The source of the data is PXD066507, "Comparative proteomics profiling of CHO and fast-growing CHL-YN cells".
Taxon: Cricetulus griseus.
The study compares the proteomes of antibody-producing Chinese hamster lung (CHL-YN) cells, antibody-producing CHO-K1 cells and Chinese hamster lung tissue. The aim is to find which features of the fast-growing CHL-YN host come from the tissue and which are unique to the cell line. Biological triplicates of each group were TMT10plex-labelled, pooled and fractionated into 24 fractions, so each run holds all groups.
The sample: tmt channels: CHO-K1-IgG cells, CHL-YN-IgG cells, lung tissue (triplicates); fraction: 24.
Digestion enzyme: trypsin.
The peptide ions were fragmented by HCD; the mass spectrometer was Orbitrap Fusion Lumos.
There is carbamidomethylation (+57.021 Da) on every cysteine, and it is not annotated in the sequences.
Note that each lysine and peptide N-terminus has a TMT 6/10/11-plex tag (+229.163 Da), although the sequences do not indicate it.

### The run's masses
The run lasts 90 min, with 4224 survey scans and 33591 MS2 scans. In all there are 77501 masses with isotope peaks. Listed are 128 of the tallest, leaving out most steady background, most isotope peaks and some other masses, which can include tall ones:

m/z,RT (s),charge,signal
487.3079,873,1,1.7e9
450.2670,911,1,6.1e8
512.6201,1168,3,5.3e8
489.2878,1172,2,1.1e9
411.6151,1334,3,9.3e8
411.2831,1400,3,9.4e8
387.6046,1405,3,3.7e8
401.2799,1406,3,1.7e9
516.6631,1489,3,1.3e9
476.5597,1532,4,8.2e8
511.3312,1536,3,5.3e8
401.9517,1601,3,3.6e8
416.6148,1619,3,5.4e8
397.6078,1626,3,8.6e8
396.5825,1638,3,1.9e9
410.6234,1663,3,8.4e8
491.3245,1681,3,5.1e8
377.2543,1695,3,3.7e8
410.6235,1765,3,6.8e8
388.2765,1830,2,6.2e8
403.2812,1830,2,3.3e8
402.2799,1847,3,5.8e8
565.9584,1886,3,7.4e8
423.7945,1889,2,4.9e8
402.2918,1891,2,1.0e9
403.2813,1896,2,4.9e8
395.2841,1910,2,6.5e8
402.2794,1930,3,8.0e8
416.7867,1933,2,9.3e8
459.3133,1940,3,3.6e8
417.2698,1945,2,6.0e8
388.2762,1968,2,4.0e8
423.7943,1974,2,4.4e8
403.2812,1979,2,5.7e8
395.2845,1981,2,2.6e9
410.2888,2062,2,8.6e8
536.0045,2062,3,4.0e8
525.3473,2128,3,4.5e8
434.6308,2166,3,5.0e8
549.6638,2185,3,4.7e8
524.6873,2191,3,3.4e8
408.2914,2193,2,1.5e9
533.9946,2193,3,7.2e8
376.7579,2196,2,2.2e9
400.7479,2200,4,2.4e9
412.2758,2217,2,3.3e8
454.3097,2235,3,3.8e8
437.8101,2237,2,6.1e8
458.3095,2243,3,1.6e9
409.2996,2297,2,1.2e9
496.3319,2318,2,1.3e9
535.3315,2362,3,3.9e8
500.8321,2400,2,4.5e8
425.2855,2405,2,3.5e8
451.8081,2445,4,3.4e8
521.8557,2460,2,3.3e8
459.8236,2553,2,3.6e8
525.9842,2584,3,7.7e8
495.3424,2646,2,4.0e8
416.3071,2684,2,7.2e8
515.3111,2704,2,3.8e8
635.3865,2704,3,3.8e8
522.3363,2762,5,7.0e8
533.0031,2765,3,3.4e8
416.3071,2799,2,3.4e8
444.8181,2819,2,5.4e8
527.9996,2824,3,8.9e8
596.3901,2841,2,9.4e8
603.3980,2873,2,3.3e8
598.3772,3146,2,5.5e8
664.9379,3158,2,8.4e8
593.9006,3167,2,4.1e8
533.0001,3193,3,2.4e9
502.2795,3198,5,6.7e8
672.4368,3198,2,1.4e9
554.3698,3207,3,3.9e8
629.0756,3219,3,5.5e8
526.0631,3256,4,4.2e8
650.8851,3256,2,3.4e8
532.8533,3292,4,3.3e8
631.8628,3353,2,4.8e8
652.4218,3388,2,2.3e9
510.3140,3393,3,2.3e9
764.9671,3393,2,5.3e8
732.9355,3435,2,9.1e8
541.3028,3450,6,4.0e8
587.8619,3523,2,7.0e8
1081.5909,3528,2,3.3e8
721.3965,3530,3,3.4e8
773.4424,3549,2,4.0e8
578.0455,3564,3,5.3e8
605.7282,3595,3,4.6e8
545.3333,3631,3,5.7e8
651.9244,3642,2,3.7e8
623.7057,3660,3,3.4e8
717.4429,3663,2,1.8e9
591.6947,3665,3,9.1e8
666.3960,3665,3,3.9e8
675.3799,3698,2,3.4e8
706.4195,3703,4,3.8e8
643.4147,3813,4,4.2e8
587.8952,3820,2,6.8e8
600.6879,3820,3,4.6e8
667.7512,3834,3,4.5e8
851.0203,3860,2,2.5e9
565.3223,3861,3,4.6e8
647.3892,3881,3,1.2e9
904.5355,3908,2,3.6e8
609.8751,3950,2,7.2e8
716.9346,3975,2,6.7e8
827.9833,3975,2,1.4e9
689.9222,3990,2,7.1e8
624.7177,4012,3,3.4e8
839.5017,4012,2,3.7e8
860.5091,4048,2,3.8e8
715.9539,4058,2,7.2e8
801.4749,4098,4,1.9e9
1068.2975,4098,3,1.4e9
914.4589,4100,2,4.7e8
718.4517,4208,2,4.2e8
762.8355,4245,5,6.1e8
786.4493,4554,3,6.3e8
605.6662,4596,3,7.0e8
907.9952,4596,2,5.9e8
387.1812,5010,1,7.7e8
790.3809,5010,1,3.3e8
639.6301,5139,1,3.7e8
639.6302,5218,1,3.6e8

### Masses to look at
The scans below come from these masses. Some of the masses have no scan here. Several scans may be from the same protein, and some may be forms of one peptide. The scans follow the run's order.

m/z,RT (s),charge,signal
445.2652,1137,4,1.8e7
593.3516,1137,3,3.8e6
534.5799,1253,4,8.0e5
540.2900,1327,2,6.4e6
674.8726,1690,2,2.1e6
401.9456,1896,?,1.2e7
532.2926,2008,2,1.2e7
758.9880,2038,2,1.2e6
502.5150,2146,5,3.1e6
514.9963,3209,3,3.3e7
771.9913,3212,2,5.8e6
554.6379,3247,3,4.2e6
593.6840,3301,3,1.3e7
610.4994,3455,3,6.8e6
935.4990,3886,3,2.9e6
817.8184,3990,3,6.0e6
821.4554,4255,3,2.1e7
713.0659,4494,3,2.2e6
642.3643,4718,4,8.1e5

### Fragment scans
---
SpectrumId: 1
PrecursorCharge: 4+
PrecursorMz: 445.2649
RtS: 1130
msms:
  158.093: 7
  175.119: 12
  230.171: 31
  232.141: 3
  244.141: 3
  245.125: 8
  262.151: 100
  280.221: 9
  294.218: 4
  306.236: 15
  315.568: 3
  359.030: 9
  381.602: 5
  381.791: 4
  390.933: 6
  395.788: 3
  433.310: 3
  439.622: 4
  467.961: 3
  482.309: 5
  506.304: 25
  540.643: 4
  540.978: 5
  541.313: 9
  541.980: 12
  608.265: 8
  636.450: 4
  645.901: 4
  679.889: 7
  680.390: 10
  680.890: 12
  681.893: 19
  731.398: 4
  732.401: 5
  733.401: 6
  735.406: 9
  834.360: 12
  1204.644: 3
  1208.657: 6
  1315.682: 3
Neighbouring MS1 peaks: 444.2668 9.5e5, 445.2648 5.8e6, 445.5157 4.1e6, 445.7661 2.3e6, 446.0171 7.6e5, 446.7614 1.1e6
Peptide: KKPESSGDSR (prob. 99%)
Protein: Eukaryotic translation initiation factor 3 subunit C (LOC100754077, A0A9J7FLA0)
Annotation:
- y1, 175.119
- y2, 262.151
- y6, 608.265
- y8, 834.360
- b1++, 294.218
- b2+++, 315.568
- b4+++, 390.933
- b7+++, 467.961
- b8+++, 506.304
- y1-NH3, 158.093
- y2-H2O, 244.141
- y2-NH3, 245.125
- cleaved tag, 230.171

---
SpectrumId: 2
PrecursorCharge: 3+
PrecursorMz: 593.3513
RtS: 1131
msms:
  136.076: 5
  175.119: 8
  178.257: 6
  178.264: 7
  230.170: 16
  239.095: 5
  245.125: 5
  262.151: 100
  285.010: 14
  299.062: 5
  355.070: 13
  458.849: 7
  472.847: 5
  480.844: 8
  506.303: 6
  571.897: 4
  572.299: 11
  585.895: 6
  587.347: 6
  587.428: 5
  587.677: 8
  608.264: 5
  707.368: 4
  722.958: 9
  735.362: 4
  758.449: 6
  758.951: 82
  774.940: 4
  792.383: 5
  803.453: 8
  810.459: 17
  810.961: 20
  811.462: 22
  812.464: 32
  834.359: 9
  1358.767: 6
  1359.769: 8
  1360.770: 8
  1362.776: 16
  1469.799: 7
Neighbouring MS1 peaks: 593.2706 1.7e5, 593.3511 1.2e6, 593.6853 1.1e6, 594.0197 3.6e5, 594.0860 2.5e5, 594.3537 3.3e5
The same neutral mass as scan 1, at another charge and at about the same time. The peaks in common include that scan's y1, y2, y6 and y8.
Peptide: KKPESSGDSR (prob. 99%)
Protein: Eukaryotic translation initiation factor 3 subunit C (LOC100754077, A0A9J7FLA0)
Annotation:
- y1, 175.119
- y2, 262.151
- y6, 608.264
- y8, 834.359
- b1, 587.428
- b2++, 472.847
- b4++, 585.895
- b8++, 758.951
- y2-NH3, 245.125
- precursor-H2O+++, 587.347
- precursor-NH3+++, 587.677
- cleaved tag, 230.170

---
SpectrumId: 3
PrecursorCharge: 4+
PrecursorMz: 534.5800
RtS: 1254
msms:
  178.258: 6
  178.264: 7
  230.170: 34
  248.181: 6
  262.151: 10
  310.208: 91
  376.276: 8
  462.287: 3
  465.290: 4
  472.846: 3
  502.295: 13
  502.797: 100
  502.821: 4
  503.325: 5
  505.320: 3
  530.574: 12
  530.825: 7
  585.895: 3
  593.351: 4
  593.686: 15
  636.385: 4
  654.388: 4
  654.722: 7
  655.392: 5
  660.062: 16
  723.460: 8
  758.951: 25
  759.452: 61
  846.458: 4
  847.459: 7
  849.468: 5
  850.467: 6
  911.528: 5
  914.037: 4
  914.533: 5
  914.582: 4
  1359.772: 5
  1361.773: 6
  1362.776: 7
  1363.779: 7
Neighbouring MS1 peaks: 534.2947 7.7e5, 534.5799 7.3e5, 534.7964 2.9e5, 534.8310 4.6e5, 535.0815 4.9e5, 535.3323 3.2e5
Compared with scan 2, the neutral mass is about 357.26 Da heavier. The peaks in common include that scan's b2++, b4++ and b8++.
Peptide: KKPESSGDSRK (prob. 55%)
Protein: Eukaryotic translation initiation factor 3 subunit C (LOC100754077, A0A9J7FLA0), if the peptide is right
Annotation:
- y1, 376.276
- y3++, 310.208
- b2++, 472.846
- b4++, 585.895
- b8++, 758.951
- cleaved tag, 230.170

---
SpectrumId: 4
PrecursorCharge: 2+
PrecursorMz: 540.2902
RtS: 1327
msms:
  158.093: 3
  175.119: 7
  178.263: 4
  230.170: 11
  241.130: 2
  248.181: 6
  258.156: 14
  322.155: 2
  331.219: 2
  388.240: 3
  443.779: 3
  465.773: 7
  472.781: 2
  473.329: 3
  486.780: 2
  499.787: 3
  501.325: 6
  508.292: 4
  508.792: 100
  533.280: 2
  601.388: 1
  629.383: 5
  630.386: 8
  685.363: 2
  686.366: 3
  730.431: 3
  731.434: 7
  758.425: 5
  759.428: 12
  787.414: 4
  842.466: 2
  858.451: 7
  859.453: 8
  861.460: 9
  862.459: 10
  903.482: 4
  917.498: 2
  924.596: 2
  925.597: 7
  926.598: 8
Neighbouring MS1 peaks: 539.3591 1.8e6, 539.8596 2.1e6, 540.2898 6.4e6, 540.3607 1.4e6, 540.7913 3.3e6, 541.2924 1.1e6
Peptide: TGIQEM[+15.9949]R (prob. 90%)
Protein: Splicing factor 3B subunit 2 (I79_017595, G3I2F2)
Annotation:
- y1, 175.119
- y2, 322.155
- b1, 331.219
- b2, 388.240
- b3, 501.325
- b4, 629.383
- b5, 758.425
- y1-NH3, 158.093
- y2-CH4SO, 258.156
- y6-CH4SO, 685.363
- a3, 473.329
- a4, 601.388
- a5, 730.431
- precursor-CH4SO++, 508.292
- cleaved tag, 230.170

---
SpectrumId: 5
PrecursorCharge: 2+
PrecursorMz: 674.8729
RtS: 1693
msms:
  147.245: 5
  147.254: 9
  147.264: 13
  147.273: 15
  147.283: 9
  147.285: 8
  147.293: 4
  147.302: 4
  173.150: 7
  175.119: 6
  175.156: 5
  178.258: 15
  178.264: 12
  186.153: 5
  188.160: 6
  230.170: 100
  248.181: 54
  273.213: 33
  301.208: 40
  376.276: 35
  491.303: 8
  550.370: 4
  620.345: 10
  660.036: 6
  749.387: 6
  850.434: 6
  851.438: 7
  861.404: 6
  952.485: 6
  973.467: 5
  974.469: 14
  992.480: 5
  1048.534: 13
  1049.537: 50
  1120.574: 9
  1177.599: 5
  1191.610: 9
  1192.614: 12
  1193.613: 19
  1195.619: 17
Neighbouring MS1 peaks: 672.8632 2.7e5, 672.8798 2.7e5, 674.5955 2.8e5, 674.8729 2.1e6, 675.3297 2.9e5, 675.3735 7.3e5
Peptide: APTTEEDK (prob. 99%)
Protein: Eukaryotic translation initiation factor 3 subunit C (LOC100754077, A0A9J7FLA0)
Annotation:
- y1, 376.276
- y2, 491.303
- y3, 620.345
- y4, 749.387
- y5, 850.434
- y7, 1048.534
- b1, 301.208
- b7, 973.467
- a1, 273.213
- cleaved tag, 230.170
- y5 M+1, 851.438

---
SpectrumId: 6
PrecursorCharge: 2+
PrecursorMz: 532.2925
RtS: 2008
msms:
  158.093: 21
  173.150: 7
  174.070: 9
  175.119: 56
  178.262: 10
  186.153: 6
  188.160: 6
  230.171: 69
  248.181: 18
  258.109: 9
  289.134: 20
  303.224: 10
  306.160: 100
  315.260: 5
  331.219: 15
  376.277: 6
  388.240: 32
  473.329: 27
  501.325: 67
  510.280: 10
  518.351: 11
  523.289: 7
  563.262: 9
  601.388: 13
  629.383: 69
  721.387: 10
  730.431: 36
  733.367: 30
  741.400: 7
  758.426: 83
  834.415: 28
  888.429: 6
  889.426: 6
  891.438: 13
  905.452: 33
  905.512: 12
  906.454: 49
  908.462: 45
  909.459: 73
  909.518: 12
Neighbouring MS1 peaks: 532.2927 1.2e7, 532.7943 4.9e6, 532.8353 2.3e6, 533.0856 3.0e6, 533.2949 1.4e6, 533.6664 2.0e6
Against scan 4, this peptide measures about 16.00 Da lighter. The peaks in common include that scan's b1, b2, b3, b4, b5 and y1. Shifted by that mass: scan 4's y2 to 306.160.
Peptide: TGIQEMR (prob. 99%)
Protein: Splicing factor 3B subunit 2 (I79_017595, G3I2F2)
Annotation:
- y1, 175.119
- y2, 306.160
- y4, 563.262
- y6, 733.367
- b1, 331.219
- b2, 388.240
- b3, 501.325
- b4, 629.383
- b5, 758.426
- y1-NH3, 158.093
- y2-NH3, 289.134
- b5-NH3, 741.400
- a1, 303.224
- a3, 473.329
- a4, 601.388
- a5, 730.431
- precursor-H2O++, 523.289
- int. QE, 258.109
- cleaved tag, 230.171

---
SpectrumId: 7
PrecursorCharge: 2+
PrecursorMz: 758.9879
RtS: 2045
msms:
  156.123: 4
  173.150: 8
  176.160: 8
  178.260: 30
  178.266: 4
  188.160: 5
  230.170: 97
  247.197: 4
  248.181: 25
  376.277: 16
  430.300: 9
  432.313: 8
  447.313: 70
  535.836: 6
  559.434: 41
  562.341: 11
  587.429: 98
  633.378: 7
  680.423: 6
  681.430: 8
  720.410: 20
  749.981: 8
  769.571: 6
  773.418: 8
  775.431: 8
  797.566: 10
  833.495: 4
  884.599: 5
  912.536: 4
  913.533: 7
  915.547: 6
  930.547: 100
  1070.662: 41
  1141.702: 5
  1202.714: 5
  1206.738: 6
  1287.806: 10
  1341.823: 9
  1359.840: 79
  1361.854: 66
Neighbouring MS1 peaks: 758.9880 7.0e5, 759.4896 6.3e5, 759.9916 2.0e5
Peptide: KPISADAK (prob. 99%)
Protein: Four and a half LIM domains protein 1 (I79_005974, G3H6K9)
Annotation:
- y1, 376.277
- y2, 447.313
- y3, 562.341
- y4, 633.378
- y5, 720.410
- y6, 833.495
- y7, 930.547
- b1, 587.429
- b3, 797.566
- b4, 884.599
- b6, 1070.662
- b6++, 535.836
- b7, 1141.702
- y7-H2O, 912.536
- a1, 559.434
- a3, 769.571
- precursor-H2O++, 749.981
- cleaved tag, 230.170

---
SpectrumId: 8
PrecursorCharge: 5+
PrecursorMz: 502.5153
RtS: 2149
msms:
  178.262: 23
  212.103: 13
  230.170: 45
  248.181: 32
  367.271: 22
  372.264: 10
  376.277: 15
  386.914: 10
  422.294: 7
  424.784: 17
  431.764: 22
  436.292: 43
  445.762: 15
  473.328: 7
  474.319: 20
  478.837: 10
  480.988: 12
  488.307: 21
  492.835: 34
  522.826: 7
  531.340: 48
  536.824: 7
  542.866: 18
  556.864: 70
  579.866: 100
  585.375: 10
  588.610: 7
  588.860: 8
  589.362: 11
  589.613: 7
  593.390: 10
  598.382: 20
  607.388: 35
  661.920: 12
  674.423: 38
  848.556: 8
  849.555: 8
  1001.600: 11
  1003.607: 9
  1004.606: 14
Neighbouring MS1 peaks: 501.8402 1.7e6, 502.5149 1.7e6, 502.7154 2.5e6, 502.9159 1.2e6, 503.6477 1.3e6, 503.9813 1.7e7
Peptide: KGVQLQTHPNVDKK (prob. 99%)
Protein: Coatomer subunit delta (Arcn1, G3I5S7)
Annotation:
- y1, 376.277
- y2++, 367.271
- y3, 848.556
- y3++, 424.784
- y4++, 474.319
- y5++, 531.340
- y6++, 579.866
- y6+++, 386.914
- b3++, 372.264
- b4++, 436.292
- b5++, 492.835
- b6++, 556.864
- b7++, 607.388
- y5-NH3++, 522.826
- b7-H2O++, 598.382
- int. PN, 212.103
- cleaved tag, 230.170
- y3 M+1, 849.555

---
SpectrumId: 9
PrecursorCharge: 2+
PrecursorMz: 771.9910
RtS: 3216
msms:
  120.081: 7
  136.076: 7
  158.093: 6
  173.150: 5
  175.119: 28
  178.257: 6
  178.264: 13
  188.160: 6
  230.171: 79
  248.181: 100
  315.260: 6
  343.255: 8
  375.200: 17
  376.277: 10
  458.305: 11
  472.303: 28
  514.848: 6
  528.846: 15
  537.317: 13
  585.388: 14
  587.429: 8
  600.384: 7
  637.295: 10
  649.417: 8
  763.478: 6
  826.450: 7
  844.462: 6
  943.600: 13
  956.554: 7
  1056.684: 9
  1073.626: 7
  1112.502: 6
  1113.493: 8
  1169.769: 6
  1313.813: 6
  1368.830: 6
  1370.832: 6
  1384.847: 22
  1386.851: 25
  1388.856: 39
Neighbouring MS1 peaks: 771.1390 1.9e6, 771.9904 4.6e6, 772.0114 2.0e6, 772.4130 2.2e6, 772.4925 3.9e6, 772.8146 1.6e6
Peptide: KLNEILQAR (prob. 99%)
Protein: Eukaryotic translation initiation factor 3 subunit C (LOC100754077, A0A9J7FLA0)
Annotation:
- y1, 175.119
- y5, 600.384
- y8, 956.554
- b1, 587.429
- b4, 943.600
- b4++, 472.303
- b5, 1056.684
- b5++, 528.846
- b6, 1169.769
- b6++, 585.388
- b7++, 649.417
- y1-NH3, 158.093
- y7-NH3, 826.450
- precursor-NH3++, 763.478
- cleaved tag, 230.171

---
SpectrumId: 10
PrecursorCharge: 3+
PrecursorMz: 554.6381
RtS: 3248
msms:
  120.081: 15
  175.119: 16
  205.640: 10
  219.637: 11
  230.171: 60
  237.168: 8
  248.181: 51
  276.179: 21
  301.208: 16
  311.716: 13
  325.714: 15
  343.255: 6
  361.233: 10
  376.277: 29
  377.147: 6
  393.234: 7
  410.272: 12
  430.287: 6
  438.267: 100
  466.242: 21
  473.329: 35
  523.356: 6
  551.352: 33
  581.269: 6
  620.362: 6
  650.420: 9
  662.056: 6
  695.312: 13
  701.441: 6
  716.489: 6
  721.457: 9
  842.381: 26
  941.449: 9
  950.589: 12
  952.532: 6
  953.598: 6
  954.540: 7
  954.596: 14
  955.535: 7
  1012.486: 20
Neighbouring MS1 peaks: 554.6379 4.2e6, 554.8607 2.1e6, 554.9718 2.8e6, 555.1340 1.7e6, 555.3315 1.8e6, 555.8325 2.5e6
Peptide: AHLVAVFNDYQR (prob. 99%)
Protein: Annexin (Anxa11, G3HHA9)
Annotation:
- y1, 175.119
- y3, 466.242
- y4, 581.269
- y5, 695.312
- y6, 842.381
- y7, 941.449
- y8, 1012.486
- b1, 301.208
- b2, 438.267
- b2++, 219.637
- b3, 551.352
- b3++, 276.179
- b4, 650.420
- b4++, 325.714
- b5, 721.457
- b5++, 361.233
- a2, 410.272
- a3, 523.356
- int. FND, 377.147
- Imm-F, 120.081
- cleaved tag, 230.171

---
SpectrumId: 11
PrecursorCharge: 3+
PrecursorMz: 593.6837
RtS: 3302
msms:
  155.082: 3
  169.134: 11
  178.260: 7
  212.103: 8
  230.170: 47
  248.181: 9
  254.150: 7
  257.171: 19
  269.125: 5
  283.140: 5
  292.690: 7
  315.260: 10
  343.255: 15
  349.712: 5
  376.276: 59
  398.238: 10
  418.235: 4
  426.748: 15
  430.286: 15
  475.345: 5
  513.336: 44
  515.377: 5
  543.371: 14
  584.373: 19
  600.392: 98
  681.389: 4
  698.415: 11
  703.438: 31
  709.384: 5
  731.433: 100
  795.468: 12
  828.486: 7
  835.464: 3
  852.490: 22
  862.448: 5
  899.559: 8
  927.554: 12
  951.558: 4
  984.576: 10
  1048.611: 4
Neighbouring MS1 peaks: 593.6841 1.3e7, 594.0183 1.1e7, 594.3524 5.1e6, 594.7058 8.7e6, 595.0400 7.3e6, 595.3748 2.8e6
Peptide: ISLGMPVGPNAHK (prob. 99%)
Protein: Splicing factor 3B subunit 2 (I79_017595, G3I2F2)
Annotation:
- y1, 376.276
- y2, 513.336
- y2++, 257.171
- y3, 584.373
- y3++, 292.690
- y4, 698.415
- y4++, 349.712
- y5, 795.468
- y5++, 398.238
- y6, 852.490
- y6++, 426.748
- y7, 951.558
- y8, 1048.611
- b1, 343.255
- b2, 430.286
- b3, 543.371
- b4, 600.392
- b5, 731.433
- b6, 828.486
- b7, 927.554
- b8, 984.576
- y4-NH3, 681.389
- y6-NH3, 835.464
- y6-NH3++, 418.235
- a1, 315.260
- a3, 515.377
- a5, 703.438
- a7, 899.559
- int. GP, 155.082
- int. PN, 212.103
- int. PVG, 254.150
- int. GPN, 269.125
- int. PNA, 283.140
- cleaved tag, 230.170

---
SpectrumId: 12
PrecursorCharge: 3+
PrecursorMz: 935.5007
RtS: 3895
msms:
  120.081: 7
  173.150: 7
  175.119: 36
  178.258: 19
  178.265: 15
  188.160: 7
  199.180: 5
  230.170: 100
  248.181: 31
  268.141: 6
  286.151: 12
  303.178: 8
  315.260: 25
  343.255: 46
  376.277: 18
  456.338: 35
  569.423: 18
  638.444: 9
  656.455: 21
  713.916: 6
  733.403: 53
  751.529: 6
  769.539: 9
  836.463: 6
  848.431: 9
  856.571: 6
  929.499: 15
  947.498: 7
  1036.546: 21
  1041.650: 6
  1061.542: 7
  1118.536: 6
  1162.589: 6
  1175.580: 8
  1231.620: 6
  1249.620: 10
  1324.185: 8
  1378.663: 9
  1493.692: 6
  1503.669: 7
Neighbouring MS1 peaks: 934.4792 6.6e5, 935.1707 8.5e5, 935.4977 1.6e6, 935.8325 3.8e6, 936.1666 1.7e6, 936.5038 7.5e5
Peptide: LLISLSQGNRDESTNVDMSLVQR (prob. 99%)
Protein: Annexin (Anxa11, G3HHA9)
Annotation:
- y1, 175.119
- y2, 303.178
- y6, 733.403
- y7, 848.431
- y8, 947.498
- y9, 1061.542
- y10, 1162.589
- y11, 1249.620
- y12, 1378.663
- y13, 1493.692
- y20++, 1118.536
- y22++, 1231.620
- b1, 343.255
- b2, 456.338
- b3, 569.423
- b4, 656.455
- b5, 769.539
- b6, 856.571
- b8, 1041.650
- b11++, 713.916
- b15++, 929.499
- b17++, 1036.546
- y2-NH3, 286.151
- b4-H2O, 638.444
- b5-H2O, 751.529
- a1, 315.260
- cleaved tag, 230.170

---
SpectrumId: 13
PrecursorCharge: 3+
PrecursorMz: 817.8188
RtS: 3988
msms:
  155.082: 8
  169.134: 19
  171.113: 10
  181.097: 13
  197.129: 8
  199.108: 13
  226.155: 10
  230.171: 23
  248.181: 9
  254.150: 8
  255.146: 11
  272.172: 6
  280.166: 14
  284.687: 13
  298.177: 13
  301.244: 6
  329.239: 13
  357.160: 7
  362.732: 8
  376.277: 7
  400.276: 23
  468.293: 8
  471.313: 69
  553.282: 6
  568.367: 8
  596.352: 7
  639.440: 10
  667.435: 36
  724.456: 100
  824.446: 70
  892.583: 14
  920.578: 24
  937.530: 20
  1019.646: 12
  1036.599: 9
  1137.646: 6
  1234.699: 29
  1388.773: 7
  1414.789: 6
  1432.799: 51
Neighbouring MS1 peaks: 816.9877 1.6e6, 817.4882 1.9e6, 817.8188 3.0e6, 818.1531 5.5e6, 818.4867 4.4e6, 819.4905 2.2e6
Peptide: VAAPVGPVVPTPTVLPMGAPVPR (prob. 99%)
Protein: Splicing factor 3B subunit 2 (I79_017595, G3I2F2)
Annotation:
- y2, 272.172
- y4, 468.293
- y6, 596.352
- y8, 824.446
- y9, 937.530
- y10, 1036.599
- y11, 1137.646
- y12, 1234.699
- y14, 1432.799
- b1, 329.239
- b2, 400.276
- b3, 471.313
- b4, 568.367
- b5, 667.435
- b6, 724.456
- b8, 920.578
- b9, 1019.646
- y2-NH3, 255.146
- y14-H2O, 1414.789
- a1, 301.244
- a5, 639.440
- a8, 892.583
- int. GP, 155.082
- int. PV-CO, 169.134
- int. PT-CO, 171.113
- int. PT-H2O, 181.097
- int. PV, 197.129
- int. PT, 199.108
- int. PVG, 254.150
- int. VPT-H2O, 280.166
- int. VPT, 298.177
- int. PMGA, 357.160
- int. PMGAPV, 553.282
- cleaved tag, 230.171

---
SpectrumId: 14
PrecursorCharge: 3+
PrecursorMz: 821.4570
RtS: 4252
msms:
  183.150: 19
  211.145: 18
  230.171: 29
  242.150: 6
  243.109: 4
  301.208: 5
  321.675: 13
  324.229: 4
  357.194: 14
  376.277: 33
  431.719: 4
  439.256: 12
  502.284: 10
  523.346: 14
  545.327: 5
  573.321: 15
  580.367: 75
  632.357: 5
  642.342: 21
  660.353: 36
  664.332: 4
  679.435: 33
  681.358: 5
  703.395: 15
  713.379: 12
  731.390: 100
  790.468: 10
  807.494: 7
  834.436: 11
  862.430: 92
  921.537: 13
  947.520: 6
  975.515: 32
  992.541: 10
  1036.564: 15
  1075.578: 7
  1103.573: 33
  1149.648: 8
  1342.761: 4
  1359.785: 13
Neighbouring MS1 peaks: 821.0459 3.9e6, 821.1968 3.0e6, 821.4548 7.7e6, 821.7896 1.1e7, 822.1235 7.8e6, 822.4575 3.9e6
Peptide: AGGSASAMLQPLLDNQVGFK (prob. 99%)
Protein: Proteasome subunit beta (Psmb1, A0A8C2LRC0)
Annotation:
- y1, 376.277
- y2, 523.346
- y3, 580.367
- y4, 679.435
- y5, 807.494
- y6, 921.537
- y7, 1036.564
- y8, 1149.648
- y10, 1359.785
- b1, 301.208
- b4, 502.284
- b5, 573.321
- b6, 660.353
- b7, 731.390
- b8, 862.430
- b9, 975.515
- b10, 1103.573
- y5-NH3, 790.468
- y10-NH3, 1342.761
- b6-H2O, 642.342
- b7-H2O, 713.379
- a5, 545.327
- a6, 632.357
- a7, 703.395
- a8, 834.436
- a9, 947.520
- a10, 1075.578
- int. PL-CO, 183.150
- int. PL, 211.145
- int. LQ, 242.150
- int. NQ, 243.109
- int. PLL, 324.229
- int. PLLD, 439.256
- int. PLLDNQ, 681.358
- cleaved tag, 230.171

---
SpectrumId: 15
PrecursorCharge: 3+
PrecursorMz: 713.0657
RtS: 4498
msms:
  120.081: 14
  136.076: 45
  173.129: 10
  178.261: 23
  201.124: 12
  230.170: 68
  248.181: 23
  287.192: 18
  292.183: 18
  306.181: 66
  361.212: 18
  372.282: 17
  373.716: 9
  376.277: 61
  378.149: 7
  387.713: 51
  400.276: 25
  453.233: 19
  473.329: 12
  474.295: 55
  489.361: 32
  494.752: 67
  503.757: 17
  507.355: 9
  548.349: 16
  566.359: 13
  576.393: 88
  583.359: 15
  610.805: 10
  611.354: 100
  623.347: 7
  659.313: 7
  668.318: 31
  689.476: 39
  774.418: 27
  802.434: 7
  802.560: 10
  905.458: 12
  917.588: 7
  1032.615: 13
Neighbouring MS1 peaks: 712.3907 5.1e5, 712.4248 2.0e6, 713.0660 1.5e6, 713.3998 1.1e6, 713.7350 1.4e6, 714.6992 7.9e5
Peptide: MLHYMTVDDLLSLK (prob. 99%)
Protein: Liprin-beta-1 isoform X1 (Ppfibp1, A0A9J7H8G1)
Annotation:
- y1, 376.277
- y2, 489.361
- y3, 576.393
- y4, 689.476
- y5, 802.560
- y6, 917.588
- y7, 1032.615
- b1, 361.212
- b2, 474.295
- b3, 611.354
- b3++, 306.181
- b4, 774.418
- b4++, 387.713
- b5, 905.458
- b5++, 453.233
- b6++, 503.757
- b8++, 610.805
- b9++, 668.318
- b6-H2O++, 494.752
- b9-H2O++, 659.313
- a3, 583.359
- int. TV-CO, 173.129
- int. TV, 201.124
- Imm-Y, 136.076
- cleaved tag, 230.170

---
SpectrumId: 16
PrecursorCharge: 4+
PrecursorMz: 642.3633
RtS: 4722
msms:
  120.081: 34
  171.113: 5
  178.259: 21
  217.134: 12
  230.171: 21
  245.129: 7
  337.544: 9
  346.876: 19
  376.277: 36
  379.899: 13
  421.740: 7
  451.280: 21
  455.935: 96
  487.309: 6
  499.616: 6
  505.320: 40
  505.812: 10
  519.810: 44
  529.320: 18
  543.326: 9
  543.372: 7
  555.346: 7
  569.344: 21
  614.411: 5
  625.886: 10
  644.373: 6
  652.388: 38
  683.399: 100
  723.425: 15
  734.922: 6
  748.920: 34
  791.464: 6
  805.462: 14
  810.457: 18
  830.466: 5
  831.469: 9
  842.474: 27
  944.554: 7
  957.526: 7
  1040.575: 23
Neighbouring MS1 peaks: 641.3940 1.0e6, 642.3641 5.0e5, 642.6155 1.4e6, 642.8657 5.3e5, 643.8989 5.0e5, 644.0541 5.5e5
Peptide: ADKQHVLDMLFSAFEK (prob. 99%)
Protein: General transcription factor IIF subunit 2 (Gtf2f2, G3H834)
Annotation:
- y1, 376.277
- y2, 505.320
- y3, 652.388
- y4, 723.425
- y5, 810.457
- y6, 957.526
- b4++, 451.280
- b5++, 519.810
- b5+++, 346.876
- b6++, 569.344
- b6+++, 379.899
- b7++, 625.886
- b8++, 683.399
- b8+++, 455.935
- b9++, 748.920
- b9+++, 499.616
- b10++, 805.462
- y2-H2O, 487.309
- Imm-F, 120.081
- cleaved tag, 230.171

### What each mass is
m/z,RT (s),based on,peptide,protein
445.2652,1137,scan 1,KKPESSGDSR,Eukaryotic translation initiation factor 3 subunit C (A0A9J7FLA0)
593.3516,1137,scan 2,KKPESSGDSR,Eukaryotic translation initiation factor 3 subunit C (A0A9J7FLA0)
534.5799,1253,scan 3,KKPESSGDSRK (uncertain),"Eukaryotic translation initiation factor 3 subunit C (A0A9J7FLA0), if the peptide is right"
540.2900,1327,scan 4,TGIQEM[+15.9949]R,Splicing factor 3B subunit 2 (G3I2F2)
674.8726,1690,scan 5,APTTEEDK,Eukaryotic translation initiation factor 3 subunit C (A0A9J7FLA0)
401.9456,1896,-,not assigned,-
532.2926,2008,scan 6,TGIQEMR,Splicing factor 3B subunit 2 (G3I2F2)
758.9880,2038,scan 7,KPISADAK,Four and a half LIM domains protein 1 (G3H6K9)
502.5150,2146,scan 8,KGVQLQTHPNVDKK,Arcn1
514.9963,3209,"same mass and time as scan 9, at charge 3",KLNEILQAR,Eukaryotic translation initiation factor 3 subunit C (A0A9J7FLA0)
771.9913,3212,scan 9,KLNEILQAR,Eukaryotic translation initiation factor 3 subunit C (A0A9J7FLA0)
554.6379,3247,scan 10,AHLVAVFNDYQR,Anxa11
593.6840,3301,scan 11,ISLGMPVGPNAHK,Splicing factor 3B subunit 2 (G3I2F2)
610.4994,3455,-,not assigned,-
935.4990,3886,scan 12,LLISLSQGNRDESTNVDMSLVQR,Anxa11
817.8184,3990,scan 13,VAAPVGPVVPTPTVLPMGAPVPR,Splicing factor 3B subunit 2 (G3I2F2)
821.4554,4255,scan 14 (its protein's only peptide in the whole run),AGGSASAMLQPLLDNQVGFK,Psmb1 (rests on one peptide)
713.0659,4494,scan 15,MLHYMTVDDLLSLK,Ppfibp1
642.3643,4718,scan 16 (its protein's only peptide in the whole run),ADKQHVLDMLFSAFEK,Gtf2f2 (rests on one peptide)

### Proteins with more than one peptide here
- Scans 1, 2, 5 and 9: 3 peptides of Eukaryotic translation initiation factor 3 subunit C (LOC100754077, A0A9J7FLA0). These scans cover residues 199-208, 263-270 and 335-343 of its 916 residues. Scan 3 may belong here too.
- Scans 4, 6, 11 and 13: 3 peptides of Splicing factor 3B subunit 2 (I79_017595, G3I2F2). These scans cover residues 263-285, 571-577 and 655-667 of its 935 residues.
- Scans 10 and 12: 2 peptides of Annexin (Anxa11, G3HHA9). These scans cover residues 335-357 and 387-398 of its 503 residues.